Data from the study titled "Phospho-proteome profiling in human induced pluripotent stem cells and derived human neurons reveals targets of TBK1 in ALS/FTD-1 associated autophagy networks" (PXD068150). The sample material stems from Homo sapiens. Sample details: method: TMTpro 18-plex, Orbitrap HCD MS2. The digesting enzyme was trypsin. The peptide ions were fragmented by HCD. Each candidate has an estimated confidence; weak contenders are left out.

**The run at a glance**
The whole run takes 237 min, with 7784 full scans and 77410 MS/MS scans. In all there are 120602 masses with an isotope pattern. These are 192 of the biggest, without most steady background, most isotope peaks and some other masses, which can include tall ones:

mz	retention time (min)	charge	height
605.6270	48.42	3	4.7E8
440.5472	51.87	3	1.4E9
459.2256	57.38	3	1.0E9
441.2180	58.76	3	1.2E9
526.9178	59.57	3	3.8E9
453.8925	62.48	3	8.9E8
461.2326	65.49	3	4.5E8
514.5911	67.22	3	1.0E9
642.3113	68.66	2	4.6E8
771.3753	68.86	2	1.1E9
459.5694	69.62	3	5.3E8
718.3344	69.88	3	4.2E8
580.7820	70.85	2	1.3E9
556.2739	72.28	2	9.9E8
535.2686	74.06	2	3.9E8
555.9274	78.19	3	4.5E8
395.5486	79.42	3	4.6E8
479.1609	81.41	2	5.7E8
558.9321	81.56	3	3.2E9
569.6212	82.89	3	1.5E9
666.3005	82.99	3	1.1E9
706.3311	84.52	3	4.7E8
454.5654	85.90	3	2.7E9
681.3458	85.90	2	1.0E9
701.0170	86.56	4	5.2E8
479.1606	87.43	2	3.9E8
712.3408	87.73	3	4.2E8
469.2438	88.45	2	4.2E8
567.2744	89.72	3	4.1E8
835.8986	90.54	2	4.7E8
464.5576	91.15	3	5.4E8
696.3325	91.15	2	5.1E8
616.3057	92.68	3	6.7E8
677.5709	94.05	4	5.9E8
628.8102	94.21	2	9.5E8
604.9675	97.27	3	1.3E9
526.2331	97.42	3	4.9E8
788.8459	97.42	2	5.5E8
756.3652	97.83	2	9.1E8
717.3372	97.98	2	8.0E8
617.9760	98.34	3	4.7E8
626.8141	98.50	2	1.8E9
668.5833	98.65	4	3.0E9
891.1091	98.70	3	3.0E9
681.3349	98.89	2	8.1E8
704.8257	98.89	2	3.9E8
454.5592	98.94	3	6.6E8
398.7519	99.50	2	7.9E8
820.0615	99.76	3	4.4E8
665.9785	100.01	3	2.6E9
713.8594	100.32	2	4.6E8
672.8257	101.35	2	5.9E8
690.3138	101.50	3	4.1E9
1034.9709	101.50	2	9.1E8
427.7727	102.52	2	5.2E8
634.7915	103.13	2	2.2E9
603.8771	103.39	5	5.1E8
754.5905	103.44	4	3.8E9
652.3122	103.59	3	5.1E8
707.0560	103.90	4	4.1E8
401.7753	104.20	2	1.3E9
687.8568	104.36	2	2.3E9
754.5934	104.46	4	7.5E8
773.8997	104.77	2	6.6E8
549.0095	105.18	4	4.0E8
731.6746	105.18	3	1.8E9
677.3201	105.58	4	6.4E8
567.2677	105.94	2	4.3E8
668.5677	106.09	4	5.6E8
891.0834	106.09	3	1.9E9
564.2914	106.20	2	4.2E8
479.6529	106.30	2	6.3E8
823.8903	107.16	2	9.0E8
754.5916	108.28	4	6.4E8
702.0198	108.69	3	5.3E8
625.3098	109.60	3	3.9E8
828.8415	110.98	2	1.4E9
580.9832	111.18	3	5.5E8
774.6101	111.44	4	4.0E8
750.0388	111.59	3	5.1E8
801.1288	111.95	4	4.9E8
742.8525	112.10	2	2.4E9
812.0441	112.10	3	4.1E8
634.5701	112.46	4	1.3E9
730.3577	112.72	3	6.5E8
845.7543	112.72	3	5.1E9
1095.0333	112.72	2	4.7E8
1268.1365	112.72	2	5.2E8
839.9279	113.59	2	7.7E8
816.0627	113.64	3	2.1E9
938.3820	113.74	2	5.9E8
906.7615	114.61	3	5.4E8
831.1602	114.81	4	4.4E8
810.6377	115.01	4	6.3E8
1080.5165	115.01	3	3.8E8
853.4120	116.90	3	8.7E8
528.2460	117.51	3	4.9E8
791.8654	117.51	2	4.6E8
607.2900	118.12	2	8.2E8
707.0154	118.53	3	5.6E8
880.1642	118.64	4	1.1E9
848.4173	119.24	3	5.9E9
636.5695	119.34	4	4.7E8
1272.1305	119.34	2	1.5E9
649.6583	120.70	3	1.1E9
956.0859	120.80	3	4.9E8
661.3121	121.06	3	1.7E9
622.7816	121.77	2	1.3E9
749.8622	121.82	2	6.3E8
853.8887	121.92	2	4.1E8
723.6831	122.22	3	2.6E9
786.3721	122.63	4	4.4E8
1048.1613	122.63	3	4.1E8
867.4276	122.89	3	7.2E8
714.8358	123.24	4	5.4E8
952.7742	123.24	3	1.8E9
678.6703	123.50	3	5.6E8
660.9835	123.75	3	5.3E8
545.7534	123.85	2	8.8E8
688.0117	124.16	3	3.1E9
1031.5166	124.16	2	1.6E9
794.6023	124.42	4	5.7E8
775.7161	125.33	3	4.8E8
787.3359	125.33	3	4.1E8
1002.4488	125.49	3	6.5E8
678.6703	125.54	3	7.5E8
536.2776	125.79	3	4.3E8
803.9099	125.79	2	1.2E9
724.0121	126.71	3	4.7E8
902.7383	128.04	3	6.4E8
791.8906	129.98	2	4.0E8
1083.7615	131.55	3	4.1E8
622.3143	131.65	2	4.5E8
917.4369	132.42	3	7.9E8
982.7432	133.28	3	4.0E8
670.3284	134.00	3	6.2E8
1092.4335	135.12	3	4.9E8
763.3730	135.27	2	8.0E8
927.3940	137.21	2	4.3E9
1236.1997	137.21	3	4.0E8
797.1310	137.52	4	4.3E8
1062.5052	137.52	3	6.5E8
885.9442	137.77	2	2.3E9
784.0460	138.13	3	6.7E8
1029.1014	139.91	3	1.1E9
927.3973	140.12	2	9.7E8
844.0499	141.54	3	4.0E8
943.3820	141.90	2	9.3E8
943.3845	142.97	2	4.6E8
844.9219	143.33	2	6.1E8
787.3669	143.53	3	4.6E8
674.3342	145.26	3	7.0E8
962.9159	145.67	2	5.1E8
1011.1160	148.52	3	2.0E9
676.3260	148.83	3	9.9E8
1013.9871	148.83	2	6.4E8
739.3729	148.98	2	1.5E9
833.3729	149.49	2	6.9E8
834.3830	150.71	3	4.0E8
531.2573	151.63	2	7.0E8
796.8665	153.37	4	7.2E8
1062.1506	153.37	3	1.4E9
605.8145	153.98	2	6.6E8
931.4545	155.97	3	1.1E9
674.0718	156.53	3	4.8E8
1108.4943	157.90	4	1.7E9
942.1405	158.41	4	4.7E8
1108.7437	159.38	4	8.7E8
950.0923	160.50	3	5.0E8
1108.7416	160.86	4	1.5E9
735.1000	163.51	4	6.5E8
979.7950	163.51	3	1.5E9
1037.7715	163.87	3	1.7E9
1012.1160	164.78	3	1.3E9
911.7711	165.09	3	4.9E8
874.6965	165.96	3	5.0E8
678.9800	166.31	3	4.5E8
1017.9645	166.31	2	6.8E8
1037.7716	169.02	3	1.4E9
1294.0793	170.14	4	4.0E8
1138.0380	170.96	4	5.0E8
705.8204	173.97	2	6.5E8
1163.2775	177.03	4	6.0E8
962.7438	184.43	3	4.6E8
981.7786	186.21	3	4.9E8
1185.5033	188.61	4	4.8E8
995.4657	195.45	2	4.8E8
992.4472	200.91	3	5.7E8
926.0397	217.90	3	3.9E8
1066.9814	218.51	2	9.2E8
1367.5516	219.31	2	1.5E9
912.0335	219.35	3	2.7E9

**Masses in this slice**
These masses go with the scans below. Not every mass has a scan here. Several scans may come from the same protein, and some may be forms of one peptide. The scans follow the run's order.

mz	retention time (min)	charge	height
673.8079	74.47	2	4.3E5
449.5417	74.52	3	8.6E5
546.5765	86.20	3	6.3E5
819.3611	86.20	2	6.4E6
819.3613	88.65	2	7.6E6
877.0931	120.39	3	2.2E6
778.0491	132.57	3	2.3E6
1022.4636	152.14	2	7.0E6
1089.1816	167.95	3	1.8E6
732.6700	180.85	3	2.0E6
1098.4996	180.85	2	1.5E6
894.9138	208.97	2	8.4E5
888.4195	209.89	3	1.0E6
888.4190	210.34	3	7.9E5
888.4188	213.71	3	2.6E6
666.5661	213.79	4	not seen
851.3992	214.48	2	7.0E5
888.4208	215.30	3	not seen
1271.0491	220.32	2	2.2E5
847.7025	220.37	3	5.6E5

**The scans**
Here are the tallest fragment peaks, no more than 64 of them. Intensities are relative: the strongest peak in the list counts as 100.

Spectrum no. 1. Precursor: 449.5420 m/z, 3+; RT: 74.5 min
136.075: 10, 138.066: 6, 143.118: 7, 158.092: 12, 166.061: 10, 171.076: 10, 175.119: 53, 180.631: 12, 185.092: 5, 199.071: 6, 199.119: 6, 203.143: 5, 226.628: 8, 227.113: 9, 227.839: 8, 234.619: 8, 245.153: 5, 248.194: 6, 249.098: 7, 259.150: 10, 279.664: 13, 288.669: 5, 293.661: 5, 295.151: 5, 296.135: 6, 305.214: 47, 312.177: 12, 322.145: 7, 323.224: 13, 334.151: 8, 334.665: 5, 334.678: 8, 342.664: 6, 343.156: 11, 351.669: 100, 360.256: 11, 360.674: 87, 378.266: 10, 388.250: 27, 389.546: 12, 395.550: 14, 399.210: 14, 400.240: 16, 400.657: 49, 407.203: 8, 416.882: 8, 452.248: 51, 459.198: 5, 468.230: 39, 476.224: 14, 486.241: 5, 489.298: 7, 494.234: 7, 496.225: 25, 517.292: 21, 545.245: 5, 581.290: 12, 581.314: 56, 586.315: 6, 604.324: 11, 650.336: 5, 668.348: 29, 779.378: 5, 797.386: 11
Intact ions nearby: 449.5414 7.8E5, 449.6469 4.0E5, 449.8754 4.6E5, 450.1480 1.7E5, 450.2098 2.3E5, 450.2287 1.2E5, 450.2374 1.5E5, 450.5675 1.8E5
Potential peptides:
1. [+304.2071]-M[+15.9949]ESLS[+79.9663]SHR, 0.98
Fragment matches:
158.092: y1-NH3
175.119: y1
234.619: y4-H3PO4²⁺
295.151: y2-NH3
305.214: cleaved tag
312.177: y2
334.678: y6-H3PO4²⁺
399.210: y3
416.882: precursor-H3PO4³⁺
452.248: b1
468.230: y4-H3PO4
517.292: b2-CH4SO
581.290: b2
581.314: y5-H3PO4
604.324: b3-CH4SO
668.348: y6-H3PO4
797.386: y7-H3PO4

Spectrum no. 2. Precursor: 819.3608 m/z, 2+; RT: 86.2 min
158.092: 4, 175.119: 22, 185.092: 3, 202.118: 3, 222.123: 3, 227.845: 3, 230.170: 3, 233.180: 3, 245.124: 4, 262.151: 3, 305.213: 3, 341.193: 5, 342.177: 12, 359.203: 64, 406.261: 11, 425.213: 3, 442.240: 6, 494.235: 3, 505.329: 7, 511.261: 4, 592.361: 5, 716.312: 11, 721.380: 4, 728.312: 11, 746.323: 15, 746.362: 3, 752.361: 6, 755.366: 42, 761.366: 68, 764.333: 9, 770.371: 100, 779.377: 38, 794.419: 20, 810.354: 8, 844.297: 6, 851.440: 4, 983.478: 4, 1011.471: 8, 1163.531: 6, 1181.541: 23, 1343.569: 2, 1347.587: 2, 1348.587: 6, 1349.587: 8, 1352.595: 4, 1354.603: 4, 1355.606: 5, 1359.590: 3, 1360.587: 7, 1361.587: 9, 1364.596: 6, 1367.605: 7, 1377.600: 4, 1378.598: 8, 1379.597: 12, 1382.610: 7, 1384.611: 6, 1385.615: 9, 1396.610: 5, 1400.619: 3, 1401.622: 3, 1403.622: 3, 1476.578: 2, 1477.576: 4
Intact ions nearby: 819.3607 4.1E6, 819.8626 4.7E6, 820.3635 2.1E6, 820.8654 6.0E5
Potential peptides:
1. [+304.2071]-TVSSDGC[+57.0215]ST[+79.9663]PSR, 0.95
Fragment matches:
158.092: y1-NH3
175.119: y1
185.092: internal PS
245.124: y2-NH3
262.151: y2
305.213: cleaved tag
341.193: y3-H2O
342.177: y3-NH3
359.203: y3
406.261: b1
442.240: y4-H3PO4
505.329: b2
592.361: b3
746.323: y7-H3PO4
770.371: precursor-H3PO4²⁺
794.419: b5
810.354: precursor-H2O²⁺
844.297: y7
851.440: b6
983.478: a7
1011.471: b7
1181.541: b9-H3PO4

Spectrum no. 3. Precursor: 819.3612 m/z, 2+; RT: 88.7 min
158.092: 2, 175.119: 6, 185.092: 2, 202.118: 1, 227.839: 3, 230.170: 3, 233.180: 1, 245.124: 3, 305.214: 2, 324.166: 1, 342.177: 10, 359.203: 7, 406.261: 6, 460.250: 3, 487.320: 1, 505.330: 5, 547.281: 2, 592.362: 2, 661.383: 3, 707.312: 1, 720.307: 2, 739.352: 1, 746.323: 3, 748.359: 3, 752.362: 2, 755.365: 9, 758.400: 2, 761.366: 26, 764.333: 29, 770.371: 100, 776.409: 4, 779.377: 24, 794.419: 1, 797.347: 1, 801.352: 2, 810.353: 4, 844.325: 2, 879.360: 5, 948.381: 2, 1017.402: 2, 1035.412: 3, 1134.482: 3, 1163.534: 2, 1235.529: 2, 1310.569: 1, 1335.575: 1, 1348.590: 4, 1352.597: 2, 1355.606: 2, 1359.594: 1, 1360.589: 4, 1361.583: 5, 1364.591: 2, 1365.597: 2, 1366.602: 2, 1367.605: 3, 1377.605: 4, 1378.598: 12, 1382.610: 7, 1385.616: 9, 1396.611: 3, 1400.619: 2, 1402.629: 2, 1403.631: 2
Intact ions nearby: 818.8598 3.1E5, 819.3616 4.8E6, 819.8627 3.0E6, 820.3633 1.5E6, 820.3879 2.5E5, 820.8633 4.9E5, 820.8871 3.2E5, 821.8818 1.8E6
Same precursor as scan 2, but 3 min later. A modification may sit on another residue here, which would move the fragments between the two sites. Recurring here: scan 2's b1, b2, b3, y1 and y3.
Potential peptides:
1. [+304.2071]-TVSS[+79.9663]DGC[+57.0215]STPSR, 0.98
Fragment matches:
158.092: y1-NH3
175.119: y1
185.092: internal PS
245.124: y2-NH3
305.214: cleaved tag
342.177: y3-NH3
359.203: y3
406.261: b1
460.250: y4
487.320: b2-H2O
505.330: b2
547.281: y5
592.362: b3
661.383: b4-H3PO4
707.312: y6
746.323: y7-H2O
764.333: y7
770.371: precursor-H3PO4²⁺
776.409: b5-H3PO4
810.353: precursor-H2O²⁺
879.360: y8
948.381: y9-H3PO4
1035.412: y10-H3PO4
1134.482: y11-H3PO4

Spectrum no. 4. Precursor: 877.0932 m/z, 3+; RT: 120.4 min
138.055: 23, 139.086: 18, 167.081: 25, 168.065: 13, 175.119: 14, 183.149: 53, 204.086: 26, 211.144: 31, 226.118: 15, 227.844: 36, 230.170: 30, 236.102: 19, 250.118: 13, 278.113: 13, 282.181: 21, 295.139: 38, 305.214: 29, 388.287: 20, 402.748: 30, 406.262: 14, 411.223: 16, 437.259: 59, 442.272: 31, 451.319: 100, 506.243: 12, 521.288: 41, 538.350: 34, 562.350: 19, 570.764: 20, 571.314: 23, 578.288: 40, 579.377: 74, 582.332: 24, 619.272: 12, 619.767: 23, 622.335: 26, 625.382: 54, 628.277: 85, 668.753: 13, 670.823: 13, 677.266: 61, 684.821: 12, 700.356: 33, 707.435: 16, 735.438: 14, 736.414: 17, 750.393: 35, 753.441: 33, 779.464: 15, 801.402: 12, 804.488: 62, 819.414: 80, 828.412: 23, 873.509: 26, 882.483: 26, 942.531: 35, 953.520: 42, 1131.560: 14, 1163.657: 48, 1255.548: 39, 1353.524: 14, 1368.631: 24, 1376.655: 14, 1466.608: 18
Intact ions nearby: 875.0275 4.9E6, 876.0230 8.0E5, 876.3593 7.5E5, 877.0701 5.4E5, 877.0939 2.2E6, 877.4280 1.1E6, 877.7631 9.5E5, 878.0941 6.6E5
Potential peptides:
1. [+304.2071]-HEEQS[+79.9663]NEDIPIAEQSSK[+304.2071], 0.99
Fragment matches:
183.149: internal IP-CO
211.144: internal IP
282.181: internal PIA
305.214: cleaved tag
411.223: internal PIAE
442.272: b1
451.319: y1
506.243: b6-H3PO4²⁺
538.350: y2
570.764: b7-H3PO4²⁺
571.314: b2
582.332: y8²⁺
625.382: y3
628.277: b8-H3PO4²⁺
668.753: b8-NH3²⁺
677.266: b8²⁺
684.821: b9-H3PO4²⁺
700.356: b3
736.414: y4-NH3
753.441: y4
828.412: b4
882.483: y5
953.520: y6
1163.657: y8
1255.548: b8-H3PO4
1353.524: b8
1368.631: b9-H3PO4
1466.608: b9

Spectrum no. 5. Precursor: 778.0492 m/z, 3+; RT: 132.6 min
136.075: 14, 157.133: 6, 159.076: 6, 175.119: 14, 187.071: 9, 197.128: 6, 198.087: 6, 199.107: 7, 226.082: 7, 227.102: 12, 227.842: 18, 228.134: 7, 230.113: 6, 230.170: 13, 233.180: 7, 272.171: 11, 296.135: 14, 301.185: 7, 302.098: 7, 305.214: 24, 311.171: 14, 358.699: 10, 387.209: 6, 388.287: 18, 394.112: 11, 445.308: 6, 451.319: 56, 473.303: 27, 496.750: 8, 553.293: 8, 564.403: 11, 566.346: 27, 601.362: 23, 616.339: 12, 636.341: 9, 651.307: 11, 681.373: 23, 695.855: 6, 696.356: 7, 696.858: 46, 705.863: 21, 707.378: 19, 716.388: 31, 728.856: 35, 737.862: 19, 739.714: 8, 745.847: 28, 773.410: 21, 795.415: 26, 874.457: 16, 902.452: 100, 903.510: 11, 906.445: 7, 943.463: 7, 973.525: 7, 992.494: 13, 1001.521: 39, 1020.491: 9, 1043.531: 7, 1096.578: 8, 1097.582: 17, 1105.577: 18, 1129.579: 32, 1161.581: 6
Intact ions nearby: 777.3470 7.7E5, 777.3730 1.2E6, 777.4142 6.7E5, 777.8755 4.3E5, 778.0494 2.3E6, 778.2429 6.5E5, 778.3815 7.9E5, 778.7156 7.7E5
Potential peptides:
1. [+304.2071]-PAQDGEVQLS[+79.9663]QNDDK[+304.2071], 0.99
Fragment matches:
159.076: internal GE-CO
187.071: internal GE
228.134: internal VQ
302.098: internal DGE
305.214: cleaved tag
445.308: a2
451.319: y1
473.303: b2
496.750: y6-H3PO4²⁺
553.293: y7-H3PO4²⁺
566.346: y2
601.362: b3
681.373: y3
716.388: b4
773.410: b5
795.415: y4
874.457: a6
902.452: b6
906.445: y5-NH3
973.525: a7
992.494: y6-H3PO4
1001.521: b7
1105.577: y7-H3PO4
1129.579: b8

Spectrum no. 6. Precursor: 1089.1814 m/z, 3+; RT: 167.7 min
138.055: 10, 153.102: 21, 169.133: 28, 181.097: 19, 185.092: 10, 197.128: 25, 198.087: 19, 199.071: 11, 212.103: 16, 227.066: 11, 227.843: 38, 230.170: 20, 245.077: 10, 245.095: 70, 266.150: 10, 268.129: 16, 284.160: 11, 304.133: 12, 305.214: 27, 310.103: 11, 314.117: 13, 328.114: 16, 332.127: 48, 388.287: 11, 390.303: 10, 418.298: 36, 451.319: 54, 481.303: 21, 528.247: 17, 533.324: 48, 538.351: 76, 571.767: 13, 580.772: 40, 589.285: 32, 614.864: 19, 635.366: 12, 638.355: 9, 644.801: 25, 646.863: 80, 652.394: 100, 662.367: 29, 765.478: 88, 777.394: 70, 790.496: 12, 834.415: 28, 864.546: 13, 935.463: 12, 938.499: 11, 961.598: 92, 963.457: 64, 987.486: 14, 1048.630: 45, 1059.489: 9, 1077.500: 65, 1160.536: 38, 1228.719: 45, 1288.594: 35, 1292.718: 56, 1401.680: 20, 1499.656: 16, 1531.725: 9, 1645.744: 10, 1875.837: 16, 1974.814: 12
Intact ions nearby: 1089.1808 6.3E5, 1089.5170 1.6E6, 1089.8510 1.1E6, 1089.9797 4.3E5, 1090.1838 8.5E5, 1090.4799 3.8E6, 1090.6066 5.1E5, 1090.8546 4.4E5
Potential peptides:
1. [+304.2071]-IDEDGENT[+79.9663]QIEDTEPM[+15.9949]SPVLNSK[+304.2071], 0.99
Fragment matches:
169.133: internal PV-CO
185.092: internal SP
197.128: internal PV
227.066: internal DE-H2O
245.077: internal DE
245.095: internal PM[+15.9949]
266.150: internal SPV-H2O
284.160: internal SPV
305.214: cleaved tag
314.117: internal PM[+15.9949]S-H2O
332.127: internal PM[+15.9949]S
390.303: a1
418.298: b1
451.319: y1
481.303: y6²⁺
528.247: internal PM[+15.9949]SPV
533.324: b2
538.351: y2
614.864: y9-CH4SO²⁺
635.366: y3-NH3
638.355: y9-NH3²⁺
646.863: y9²⁺
652.394: y3
662.367: b3
765.478: y4
777.394: b4
834.415: b5
864.546: y5
935.463: a6
961.598: y6
963.457: b6
1048.630: y7
1059.489: b7-H2O
1077.500: b7
1160.536: b8-H3PO4
1228.719: y9-CH4SO
1288.594: b9-H3PO4
1292.718: y9
1401.680: b10-H3PO4
1499.656: b10
1645.744: b12-H3PO4
1875.837: b14-H3PO4

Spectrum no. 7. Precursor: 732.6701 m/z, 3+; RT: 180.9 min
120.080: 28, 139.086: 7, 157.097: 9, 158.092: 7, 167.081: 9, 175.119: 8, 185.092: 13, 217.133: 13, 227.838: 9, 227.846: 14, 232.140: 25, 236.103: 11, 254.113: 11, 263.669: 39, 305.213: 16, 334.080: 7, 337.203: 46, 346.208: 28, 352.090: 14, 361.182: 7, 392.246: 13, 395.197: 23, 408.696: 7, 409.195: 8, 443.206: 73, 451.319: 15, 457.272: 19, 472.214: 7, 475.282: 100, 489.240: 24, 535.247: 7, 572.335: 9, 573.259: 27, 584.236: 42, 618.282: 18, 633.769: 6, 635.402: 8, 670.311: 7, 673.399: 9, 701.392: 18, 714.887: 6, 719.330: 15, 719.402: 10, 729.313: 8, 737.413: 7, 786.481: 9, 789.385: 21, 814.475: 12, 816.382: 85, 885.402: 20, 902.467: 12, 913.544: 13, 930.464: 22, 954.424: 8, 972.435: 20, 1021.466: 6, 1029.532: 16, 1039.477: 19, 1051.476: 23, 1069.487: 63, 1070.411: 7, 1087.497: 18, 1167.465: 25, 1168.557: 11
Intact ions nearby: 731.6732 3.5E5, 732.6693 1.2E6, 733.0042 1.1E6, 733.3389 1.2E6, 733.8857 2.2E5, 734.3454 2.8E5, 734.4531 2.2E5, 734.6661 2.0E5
Potential peptides:
1. [+304.2071]-ST[+79.9663]PFIVPSS[+79.9663]PTEQEGR, 0.98
Fragment matches:
120.080: Imm-F
157.097: internal PS-CO
158.092: y1-NH3
167.081: internal PS-H2O
175.119: y1
185.092: internal PS
232.140: y2
305.213: cleaved tag
334.080: internal PSS[+79.9663]-H2O
352.090: internal PSS[+79.9663]
361.182: y3
392.246: b1
408.696: y7²⁺
443.206: y8-H3PO4²⁺
472.214: y4-NH3
475.282: b2-H3PO4
489.240: y4
535.247: y10-H3PO4²⁺
572.335: b3-H3PO4
573.259: b2
584.236: y10²⁺
618.282: y5
633.769: y11²⁺
670.311: b3
719.330: y6
719.402: b4-H3PO4
816.382: y7
885.402: y8-H3PO4
902.467: a5
930.464: b5
972.435: y9-H3PO4
1029.532: b6
1069.487: y10-H3PO4
1070.411: y9
1167.465: y10
1168.557: y11-H3PO4

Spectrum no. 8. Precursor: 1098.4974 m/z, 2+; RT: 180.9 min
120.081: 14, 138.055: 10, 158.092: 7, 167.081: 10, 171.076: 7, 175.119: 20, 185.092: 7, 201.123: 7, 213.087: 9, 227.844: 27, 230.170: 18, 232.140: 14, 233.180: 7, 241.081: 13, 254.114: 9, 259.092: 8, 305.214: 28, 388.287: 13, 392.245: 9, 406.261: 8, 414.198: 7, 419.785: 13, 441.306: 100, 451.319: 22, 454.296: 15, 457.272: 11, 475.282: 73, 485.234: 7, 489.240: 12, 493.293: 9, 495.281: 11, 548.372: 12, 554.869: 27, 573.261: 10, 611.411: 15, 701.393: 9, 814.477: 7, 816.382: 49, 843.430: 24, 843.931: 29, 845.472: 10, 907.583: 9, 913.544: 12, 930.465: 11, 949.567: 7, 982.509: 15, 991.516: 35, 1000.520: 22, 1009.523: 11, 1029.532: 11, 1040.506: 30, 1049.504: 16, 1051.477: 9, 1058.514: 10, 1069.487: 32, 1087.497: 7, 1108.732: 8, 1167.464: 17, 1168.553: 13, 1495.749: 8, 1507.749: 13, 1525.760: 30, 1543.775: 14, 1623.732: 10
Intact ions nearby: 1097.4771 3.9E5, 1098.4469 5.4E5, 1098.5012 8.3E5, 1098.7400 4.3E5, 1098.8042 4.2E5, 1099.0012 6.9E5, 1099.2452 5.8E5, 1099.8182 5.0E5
Same neutral mass as scan 7, at another charge and at about the same time. Shared peaks include scan 7's b2, b5, b6, y1, y2, y4, y7 and y10.
Potential peptides:
1. [+304.2071]-ST[+79.9663]PFIVPSS[+79.9663]PTEQEGR, 0.90
2. [+304.2071]-ST[+79.9663]PFIVPS[+79.9663]SPTEQEGR, 0.10
Same sequence; the site is what is uncertain.
Fragment matches for the first candidate:
120.081: Imm-F
158.092: y1-NH3
175.119: y1
232.140: y2
305.214: cleaved tag
392.245: b1
475.282: b2-H3PO4
489.240: y4
573.261: b2
816.382: y7
930.465: b5
1029.532: b6
1049.504: precursor-H3PO4²⁺
1069.487: y10-H3PO4
1167.464: y10
1168.553: y11-H3PO4
1525.760: y14-H3PO4
1623.732: y14

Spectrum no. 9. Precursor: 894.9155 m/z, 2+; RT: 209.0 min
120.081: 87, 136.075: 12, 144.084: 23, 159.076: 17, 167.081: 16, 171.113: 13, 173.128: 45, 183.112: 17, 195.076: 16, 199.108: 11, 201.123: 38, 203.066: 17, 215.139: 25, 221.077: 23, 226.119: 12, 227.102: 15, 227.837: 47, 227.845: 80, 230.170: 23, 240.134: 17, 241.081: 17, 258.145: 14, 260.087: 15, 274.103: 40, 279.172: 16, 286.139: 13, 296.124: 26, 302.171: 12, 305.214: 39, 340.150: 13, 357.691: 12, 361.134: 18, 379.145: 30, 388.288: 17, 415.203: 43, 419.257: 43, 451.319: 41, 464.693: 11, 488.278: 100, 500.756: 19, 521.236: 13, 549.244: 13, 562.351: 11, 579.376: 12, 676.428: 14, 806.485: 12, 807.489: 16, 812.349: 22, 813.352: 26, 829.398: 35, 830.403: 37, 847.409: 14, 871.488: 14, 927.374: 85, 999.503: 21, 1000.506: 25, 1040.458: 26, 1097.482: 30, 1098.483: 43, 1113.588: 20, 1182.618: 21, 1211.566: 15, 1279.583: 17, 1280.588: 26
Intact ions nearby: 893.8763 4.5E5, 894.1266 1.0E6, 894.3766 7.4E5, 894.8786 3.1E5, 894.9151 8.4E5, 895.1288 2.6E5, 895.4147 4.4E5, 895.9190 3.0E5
Potential peptides:
1. [+304.2071]-NS[+79.9663]PEDLGLSLTGDS, 0.99
Fragment matches:
203.066: y2-H2O
221.077: y2
240.134: internal GLS-H2O
258.145: internal GLS
260.087: y3-H2O
274.103: internal TGD
286.139: internal DLG
302.171: internal SLT
305.214: cleaved tag
361.134: y4-H2O
379.145: y4
419.257: b1
488.278: b2-H3PO4
812.349: b4
829.398: b5-H3PO4
830.403: b5-H3PO4+i
927.374: b5
999.503: b7-H3PO4
1000.506: b7-H3PO4+i
1040.458: b6
1097.482: b7
1279.583: b9-H2O
1280.588: b9-H2O+i

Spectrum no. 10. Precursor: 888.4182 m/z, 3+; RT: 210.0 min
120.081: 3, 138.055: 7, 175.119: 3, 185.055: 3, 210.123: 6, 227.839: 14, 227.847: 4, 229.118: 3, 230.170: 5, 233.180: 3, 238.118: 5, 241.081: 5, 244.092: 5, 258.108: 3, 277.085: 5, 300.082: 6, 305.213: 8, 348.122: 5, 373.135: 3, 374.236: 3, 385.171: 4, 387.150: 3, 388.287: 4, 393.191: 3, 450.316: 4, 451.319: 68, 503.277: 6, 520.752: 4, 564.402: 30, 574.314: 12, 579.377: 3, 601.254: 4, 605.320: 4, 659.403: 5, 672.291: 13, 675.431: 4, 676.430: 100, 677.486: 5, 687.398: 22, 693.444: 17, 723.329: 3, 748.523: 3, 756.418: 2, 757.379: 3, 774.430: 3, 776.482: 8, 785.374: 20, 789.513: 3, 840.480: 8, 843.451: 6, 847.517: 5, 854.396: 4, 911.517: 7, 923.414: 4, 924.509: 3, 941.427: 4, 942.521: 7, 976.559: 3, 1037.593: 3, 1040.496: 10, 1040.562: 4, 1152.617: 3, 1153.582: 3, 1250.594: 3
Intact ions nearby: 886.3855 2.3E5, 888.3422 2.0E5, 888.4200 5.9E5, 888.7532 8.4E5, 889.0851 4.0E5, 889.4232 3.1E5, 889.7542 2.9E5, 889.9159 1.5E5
Potential peptides:
1. [+304.2071]-S[+79.9663]EALSS[+79.9663]VLDQEEAM[+15.9949]EIK[+304.2071], 0.90
2. [+304.2071]-S[+79.9663]EALS[+79.9663]SVLDQEEAM[+15.9949]EIK[+304.2071], 0.05
Same sequence; the site is what is uncertain.
Fragment matches for the first candidate:
229.118: internal LD
244.092: internal DQ
258.108: internal QE
277.085: internal M[+15.9949]E
305.213: cleaved tag
348.122: internal EAM[+15.9949]
373.135: internal DQE
387.150: internal QEE
451.319: y1
503.277: b2-H3PO4
564.402: y2
574.314: b3-H3PO4
601.254: b2
672.291: b3
675.431: y3-H2O
687.398: b4-H3PO4
693.444: y3
757.379: a4
774.430: b5-H3PO4
776.482: y4-CH4SO
785.374: b4
840.480: y4
847.517: y5-CH4SO
854.396: b5-H2O
911.517: y5
941.427: b6-H3PO4
976.559: y6-CH4SO
1040.496: b7-H3PO4
1040.562: y6
1153.582: b8-H3PO4

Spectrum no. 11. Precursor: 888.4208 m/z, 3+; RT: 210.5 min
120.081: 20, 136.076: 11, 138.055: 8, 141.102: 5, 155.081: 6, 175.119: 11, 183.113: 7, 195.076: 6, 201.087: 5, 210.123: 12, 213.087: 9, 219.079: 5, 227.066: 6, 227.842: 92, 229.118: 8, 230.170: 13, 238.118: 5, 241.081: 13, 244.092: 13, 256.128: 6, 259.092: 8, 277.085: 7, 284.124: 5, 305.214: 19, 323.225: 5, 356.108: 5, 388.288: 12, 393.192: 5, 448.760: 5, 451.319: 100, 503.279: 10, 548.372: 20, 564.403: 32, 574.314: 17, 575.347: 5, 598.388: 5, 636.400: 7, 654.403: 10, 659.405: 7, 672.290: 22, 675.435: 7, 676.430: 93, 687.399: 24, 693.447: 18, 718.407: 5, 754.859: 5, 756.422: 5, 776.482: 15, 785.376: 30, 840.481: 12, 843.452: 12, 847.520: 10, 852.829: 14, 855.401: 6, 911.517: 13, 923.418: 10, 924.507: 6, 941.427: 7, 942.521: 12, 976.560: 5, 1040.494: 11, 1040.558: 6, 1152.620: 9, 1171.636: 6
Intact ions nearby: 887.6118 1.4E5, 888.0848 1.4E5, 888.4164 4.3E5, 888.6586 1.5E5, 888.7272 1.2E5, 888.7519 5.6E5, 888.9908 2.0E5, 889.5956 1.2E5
The same precursor as scan 10. A modification may sit on another residue here, which would move the fragments between the two sites. Recurring here: that scan's b3, b4, y1, y2, y3, y4, y5 and y6.
Potential peptides:
1. [+304.2071]-S[+79.9663]EALS[+79.9663]SVLDQEEAM[+15.9949]EIK[+304.2071], 0.50
2. [+304.2071]-S[+79.9663]EALSS[+79.9663]VLDQEEAM[+15.9949]EIK[+304.2071], 0.45
Same sequence; the site is what is uncertain.
Fragment matches for the first candidate:
201.087: internal EA
219.079: internal AM[+15.9949]
229.118: internal LD
241.081: internal EE-H2O
244.092: internal DQ
259.092: internal EE
277.085: internal M[+15.9949]E
305.214: cleaved tag
451.319: y1
503.279: b2-H3PO4
564.403: y2
574.314: b3-H3PO4
672.290: b3
675.435: y3-H2O
687.399: b4-H3PO4
693.447: y3
776.482: y4-CH4SO
785.376: b4
840.481: y4
847.520: y5-CH4SO
911.517: y5
941.427: b6-H3PO4
976.560: y6-CH4SO
1040.494: b7-H3PO4
1040.558: y6

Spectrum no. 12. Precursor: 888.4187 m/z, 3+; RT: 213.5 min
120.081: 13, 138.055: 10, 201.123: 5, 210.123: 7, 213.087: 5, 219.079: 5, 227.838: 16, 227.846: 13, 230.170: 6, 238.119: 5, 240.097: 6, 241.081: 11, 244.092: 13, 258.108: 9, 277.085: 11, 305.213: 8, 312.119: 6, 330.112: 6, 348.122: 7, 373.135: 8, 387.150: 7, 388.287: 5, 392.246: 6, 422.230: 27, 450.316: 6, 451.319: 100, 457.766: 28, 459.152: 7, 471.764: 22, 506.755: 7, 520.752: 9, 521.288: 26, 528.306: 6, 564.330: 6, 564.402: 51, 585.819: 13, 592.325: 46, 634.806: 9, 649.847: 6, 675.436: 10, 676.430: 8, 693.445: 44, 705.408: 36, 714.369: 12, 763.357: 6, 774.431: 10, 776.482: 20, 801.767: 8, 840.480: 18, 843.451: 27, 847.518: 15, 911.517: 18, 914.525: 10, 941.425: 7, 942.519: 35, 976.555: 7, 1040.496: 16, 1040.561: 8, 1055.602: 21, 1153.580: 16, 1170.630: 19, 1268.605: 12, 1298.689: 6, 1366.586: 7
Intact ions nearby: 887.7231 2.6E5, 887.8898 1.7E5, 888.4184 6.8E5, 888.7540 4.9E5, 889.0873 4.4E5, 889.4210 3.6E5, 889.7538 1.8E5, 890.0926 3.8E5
The same precursor as scan 10, but 4 min later. A modification may sit on another residue here, which would move the fragments between the two sites. Recurring here: scan 10's y1, y2, y3, y4, y5 and y6.
Potential peptides:
1. [+304.2071]-SEALS[+79.9663]S[+79.9663]VLDQEEAM[+15.9949]EIK[+304.2071], 0.99
Fragment matches:
219.079: internal AM[+15.9949]
240.097: internal QE-H2O
244.092: internal DQ
258.108: internal QE
277.085: internal M[+15.9949]E
305.213: cleaved tag
330.112: internal EAM[+15.9949]-H2O
348.122: internal EAM[+15.9949]
373.135: internal DQE
387.150: internal QEE
392.246: b1
451.319: y1
521.288: b2
564.330: a3
564.402: y2
592.325: b3
675.436: y3-H2O
693.445: y3
705.408: b4
774.431: b5-H3PO4
776.482: y4-CH4SO
840.480: y4
847.518: y5-CH4SO
911.517: y5
941.425: b6-H3PO4
976.555: y6-CH4SO
1040.496: b7-H3PO4
1040.561: y6
1153.580: b8-H3PO4
1268.605: b9-H3PO4
1366.586: b9

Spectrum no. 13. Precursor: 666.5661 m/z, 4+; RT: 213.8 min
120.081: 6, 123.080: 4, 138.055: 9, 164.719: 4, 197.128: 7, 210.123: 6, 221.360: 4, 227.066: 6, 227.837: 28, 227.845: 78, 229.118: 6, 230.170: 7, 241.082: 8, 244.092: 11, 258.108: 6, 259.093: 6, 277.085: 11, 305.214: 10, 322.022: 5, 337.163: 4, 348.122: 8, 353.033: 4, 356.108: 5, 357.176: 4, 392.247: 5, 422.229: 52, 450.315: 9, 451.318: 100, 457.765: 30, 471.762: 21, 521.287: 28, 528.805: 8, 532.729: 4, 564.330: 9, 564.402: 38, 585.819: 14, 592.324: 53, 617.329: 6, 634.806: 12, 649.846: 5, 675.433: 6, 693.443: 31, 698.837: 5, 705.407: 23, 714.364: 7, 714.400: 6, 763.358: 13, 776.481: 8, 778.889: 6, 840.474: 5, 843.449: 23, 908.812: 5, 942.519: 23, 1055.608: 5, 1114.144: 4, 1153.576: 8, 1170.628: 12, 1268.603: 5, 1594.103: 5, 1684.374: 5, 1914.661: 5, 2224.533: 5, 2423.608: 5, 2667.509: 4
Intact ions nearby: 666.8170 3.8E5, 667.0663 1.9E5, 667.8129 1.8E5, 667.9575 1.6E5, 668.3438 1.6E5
Same neutral mass as scan 12, at another charge and at about the same time. Recurring here: that scan's b1, b2, b3, b4, y1, y2, y3 and y4.
Potential peptides:
1. [+304.2071]-SEALS[+79.9663]S[+79.9663]VLDQEEAM[+15.9949]EIK[+304.2071], 0.99
Fragment matches:
305.214: cleaved tag
348.122: internal EAM[+15.9949]
357.176: internal LDQ
392.247: b1
451.318: y1
521.287: b2
564.330: a3
564.402: y2
592.324: b3
675.433: y3-H2O
693.443: y3
705.407: b4
776.481: y4-CH4SO
840.474: y4
1153.576: b8-H3PO4
1268.603: b9-H3PO4

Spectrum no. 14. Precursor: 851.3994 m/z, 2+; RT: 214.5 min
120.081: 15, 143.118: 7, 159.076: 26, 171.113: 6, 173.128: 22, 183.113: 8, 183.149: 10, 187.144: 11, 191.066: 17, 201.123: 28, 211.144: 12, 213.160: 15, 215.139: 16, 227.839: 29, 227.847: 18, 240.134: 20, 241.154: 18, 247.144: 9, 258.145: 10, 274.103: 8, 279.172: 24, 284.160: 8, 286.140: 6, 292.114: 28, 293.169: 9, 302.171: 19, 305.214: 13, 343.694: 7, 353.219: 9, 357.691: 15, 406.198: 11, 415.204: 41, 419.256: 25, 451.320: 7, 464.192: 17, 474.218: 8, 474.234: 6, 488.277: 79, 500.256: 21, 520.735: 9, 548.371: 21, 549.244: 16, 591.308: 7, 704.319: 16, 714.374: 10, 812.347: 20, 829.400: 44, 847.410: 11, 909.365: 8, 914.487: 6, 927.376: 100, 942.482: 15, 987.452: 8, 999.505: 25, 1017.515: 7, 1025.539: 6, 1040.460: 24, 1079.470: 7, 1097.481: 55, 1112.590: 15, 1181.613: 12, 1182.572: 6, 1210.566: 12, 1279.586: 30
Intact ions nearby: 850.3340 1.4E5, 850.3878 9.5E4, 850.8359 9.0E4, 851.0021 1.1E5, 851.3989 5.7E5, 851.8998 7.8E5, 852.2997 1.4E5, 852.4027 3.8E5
Against scan 9, this peptide measures about 87.03 Da lighter. Shared peaks include that scan's b1, b4, b5, b6 and b7. Shifted by that mass: that scan's y4 to 292.114 (y3 here).
Potential peptides:
1. [+304.2071]-NS[+79.9663]PEDLGLSLTGD, 0.99
Fragment matches:
143.118: internal LG-CO
159.076: internal TG
171.113: internal LG
173.128: internal LS-CO
183.113: internal LS-H2O
187.144: internal LT-CO
191.066: y2
201.123: internal LS
215.139: internal LT
240.134: internal GLS-H2O
258.145: internal GLS
274.103: y3-H2O
284.160: internal SLT-H2O
286.140: internal DLG
292.114: y3
302.171: internal SLT
305.214: cleaved tag
419.256: b1
474.218: y5-H2O
488.277: b2-H3PO4
714.374: b4-H3PO4
812.347: b4
829.400: b5-H3PO4
909.365: b5-H2O
927.376: b5
942.482: b6-H3PO4
999.505: b7-H3PO4
1040.460: b6
1079.470: b7-H2O
1097.481: b7
1112.590: b8-H3PO4
1182.572: a8
1210.566: b8
1279.586: b9-H2O

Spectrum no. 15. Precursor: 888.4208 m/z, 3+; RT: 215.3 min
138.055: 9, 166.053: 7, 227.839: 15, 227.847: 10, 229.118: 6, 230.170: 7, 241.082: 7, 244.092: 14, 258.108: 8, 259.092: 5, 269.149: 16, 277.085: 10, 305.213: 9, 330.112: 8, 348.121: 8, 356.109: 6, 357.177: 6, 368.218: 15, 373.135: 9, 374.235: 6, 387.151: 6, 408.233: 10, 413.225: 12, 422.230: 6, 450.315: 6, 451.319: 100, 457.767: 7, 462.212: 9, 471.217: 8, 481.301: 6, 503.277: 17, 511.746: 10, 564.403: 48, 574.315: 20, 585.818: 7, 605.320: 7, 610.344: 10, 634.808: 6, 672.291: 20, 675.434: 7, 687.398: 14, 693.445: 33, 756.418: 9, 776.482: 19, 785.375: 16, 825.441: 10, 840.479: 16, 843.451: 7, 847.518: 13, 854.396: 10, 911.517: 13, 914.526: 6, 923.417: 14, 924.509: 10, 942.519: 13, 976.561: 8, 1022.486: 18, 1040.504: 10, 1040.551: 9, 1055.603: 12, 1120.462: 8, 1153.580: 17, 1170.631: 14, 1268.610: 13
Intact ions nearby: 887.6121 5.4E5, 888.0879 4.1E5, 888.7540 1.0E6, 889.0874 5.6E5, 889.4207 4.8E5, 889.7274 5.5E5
The same neutral mass as scan 13, in a different charge state, but 2 min later. A modification may sit on another residue here, which would move the fragments between the two sites. The peaks in common include scan 13's y1, y2, y3 and y4.
Potential peptides:
1. [+304.2071]-S[+79.9663]EALS[+79.9663]SVLDQEEAM[+15.9949]EIK[+304.2071], 0.90
2. [+304.2071]-S[+79.9663]EALSS[+79.9663]VLDQEEAM[+15.9949]EIK[+304.2071], 0.10
Same sequence; the site is what is uncertain.
Fragment matches for the first candidate:
229.118: internal LD
241.082: internal EE-H2O
244.092: internal DQ
258.108: internal QE
259.092: internal EE
277.085: internal M[+15.9949]E
305.213: cleaved tag
330.112: internal EAM[+15.9949]-H2O
348.121: internal EAM[+15.9949]
357.177: internal LDQ
373.135: internal DQE
387.151: internal QEE
451.319: y1
503.277: b2-H3PO4
564.403: y2
574.315: b3-H3PO4
672.291: b3
675.434: y3-H2O
687.398: b4-H3PO4
693.445: y3
776.482: y4-CH4SO
785.375: b4
840.479: y4
847.518: y5-CH4SO
854.396: b5-H3PO4
911.517: y5
976.561: y6-CH4SO
1040.504: b7-H3PO4
1040.551: y6
1120.462: b7-H2O
1153.580: b8-H3PO4
1268.610: b9-H3PO4

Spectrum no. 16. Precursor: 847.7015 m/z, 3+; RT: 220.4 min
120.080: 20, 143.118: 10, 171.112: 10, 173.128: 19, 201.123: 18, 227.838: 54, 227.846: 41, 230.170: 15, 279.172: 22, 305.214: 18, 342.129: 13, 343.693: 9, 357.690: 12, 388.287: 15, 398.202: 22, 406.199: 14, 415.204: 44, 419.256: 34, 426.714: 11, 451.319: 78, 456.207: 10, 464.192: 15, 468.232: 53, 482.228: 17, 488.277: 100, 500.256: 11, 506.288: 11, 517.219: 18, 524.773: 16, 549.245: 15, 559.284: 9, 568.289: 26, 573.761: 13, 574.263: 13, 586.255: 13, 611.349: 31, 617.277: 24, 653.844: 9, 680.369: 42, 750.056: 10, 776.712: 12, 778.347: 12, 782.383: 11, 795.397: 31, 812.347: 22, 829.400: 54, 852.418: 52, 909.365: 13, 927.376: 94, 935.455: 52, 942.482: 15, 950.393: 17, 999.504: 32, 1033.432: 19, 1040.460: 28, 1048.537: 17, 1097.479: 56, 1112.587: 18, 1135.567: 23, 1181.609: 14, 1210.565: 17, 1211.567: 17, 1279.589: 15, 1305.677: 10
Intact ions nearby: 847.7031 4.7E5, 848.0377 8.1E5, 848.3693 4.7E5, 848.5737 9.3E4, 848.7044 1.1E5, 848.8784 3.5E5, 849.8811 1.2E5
Compared with scan 9, this peptide measures about 752.27 Da heavier. Shared peaks include scan 9's b1, b4, b5, b6 and b7.
Potential peptides:
1. [+304.2071]-NS[+79.9663]PEDLGLSLT[+79.9663]GDS[+79.9663]C[+57.0215]K[+304.2071], 0.98
Fragment matches:
143.118: internal LG-CO
171.112: internal LG
173.128: internal LS-CO
201.123: internal LS
305.214: cleaved tag
342.129: internal PED
398.202: y4-H3PO4²⁺
419.256: b1
426.714: y5-H3PO4²⁺
451.319: y1
488.277: b2-H3PO4
517.219: y6-H3PO4²⁺
573.761: y7-H3PO4²⁺
574.263: y7-H3PO4²⁺+i
586.255: b2
611.349: y2
617.277: y8-H3PO4²⁺
680.369: y3-H3PO4
778.347: y3
795.397: y4-H3PO4
812.347: b4
829.400: b5-H3PO4
852.418: y5-H3PO4
909.365: b5-H2O
927.376: b5
942.482: b6-H3PO4
950.393: y5
999.504: b7-H3PO4
1033.432: y6-H3PO4
1040.460: b6
1097.479: b7
1112.587: b8-H3PO4
1210.565: b8
1211.567: b8+i
1279.589: b9-H2O

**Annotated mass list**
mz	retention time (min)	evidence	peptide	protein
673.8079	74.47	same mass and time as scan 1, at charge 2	[+304.2071]-M[+15.9949]ESLS[+79.9663]SHR	TP53BP1
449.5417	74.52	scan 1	[+304.2071]-M[+15.9949]ESLS[+79.9663]SHR	TP53BP1
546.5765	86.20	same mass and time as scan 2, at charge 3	[+304.2071]-TVSSDGC[+57.0215]ST[+79.9663]PSR	TP53BP1
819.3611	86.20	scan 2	[+304.2071]-TVSSDGC[+57.0215]ST[+79.9663]PSR	TP53BP1
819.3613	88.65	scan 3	[+304.2071]-TVSS[+79.9663]DGC[+57.0215]STPSR	TP53BP1
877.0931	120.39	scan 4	[+304.2071]-HEEQS[+79.9663]NEDIPIAEQSSK[+304.2071]	TP53BP1
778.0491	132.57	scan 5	[+304.2071]-PAQDGEVQLS[+79.9663]QNDDK[+304.2071]	TP53BP1
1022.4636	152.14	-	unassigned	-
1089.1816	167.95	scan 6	[+304.2071]-IDEDGENT[+79.9663]QIEDTEPM[+15.9949]SPVLNSK[+304.2071]	TP53BP1
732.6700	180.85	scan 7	[+304.2071]-ST[+79.9663]PFIVPSS[+79.9663]PTEQEGR	TP53BP1
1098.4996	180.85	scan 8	[+304.2071]-ST[+79.9663]PFIVPSS[+79.9663]PTEQEGR (site uncertain)	TP53BP1
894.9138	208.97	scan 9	[+304.2071]-NS[+79.9663]PEDLGLSLTGDS	TP53BP1
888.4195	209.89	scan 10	[+304.2071]-S[+79.9663]EALSS[+79.9663]VLDQEEAM[+15.9949]EIK[+304.2071] (site uncertain)	TP53BP1
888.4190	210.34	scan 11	[+304.2071]-S[+79.9663]EALS[+79.9663]SVLDQEEAM[+15.9949]EIK[+304.2071] (site uncertain)	TP53BP1
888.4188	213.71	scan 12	[+304.2071]-SEALS[+79.9663]S[+79.9663]VLDQEEAM[+15.9949]EIK[+304.2071]	TP53BP1
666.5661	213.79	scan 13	[+304.2071]-SEALS[+79.9663]S[+79.9663]VLDQEEAM[+15.9949]EIK[+304.2071]	TP53BP1
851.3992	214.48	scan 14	[+304.2071]-NS[+79.9663]PEDLGLSLTGD	TP53BP1
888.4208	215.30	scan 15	[+304.2071]-S[+79.9663]EALS[+79.9663]SVLDQEEAM[+15.9949]EIK[+304.2071] (site uncertain)	TP53BP1
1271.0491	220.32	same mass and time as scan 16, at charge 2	[+304.2071]-NS[+79.9663]PEDLGLSLT[+79.9663]GDS[+79.9663]C[+57.0215]K[+304.2071]	TP53BP1
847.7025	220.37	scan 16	[+304.2071]-NS[+79.9663]PEDLGLSLT[+79.9663]GDS[+79.9663]C[+57.0215]K[+304.2071]	TP53BP1

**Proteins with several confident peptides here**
- Scans 1, 2, 3, 4, 5, 6, 7, 8, 9, 10, 11, 12, 13, 14, 15 and 16: 10 peptides of TP53-binding protein 1 (TP53BP1, Q12888). These scans cover residues 218-234, 313-324, 372-387, 499-514, 528-558, 571-585 and 635-651 of its 1972 residues.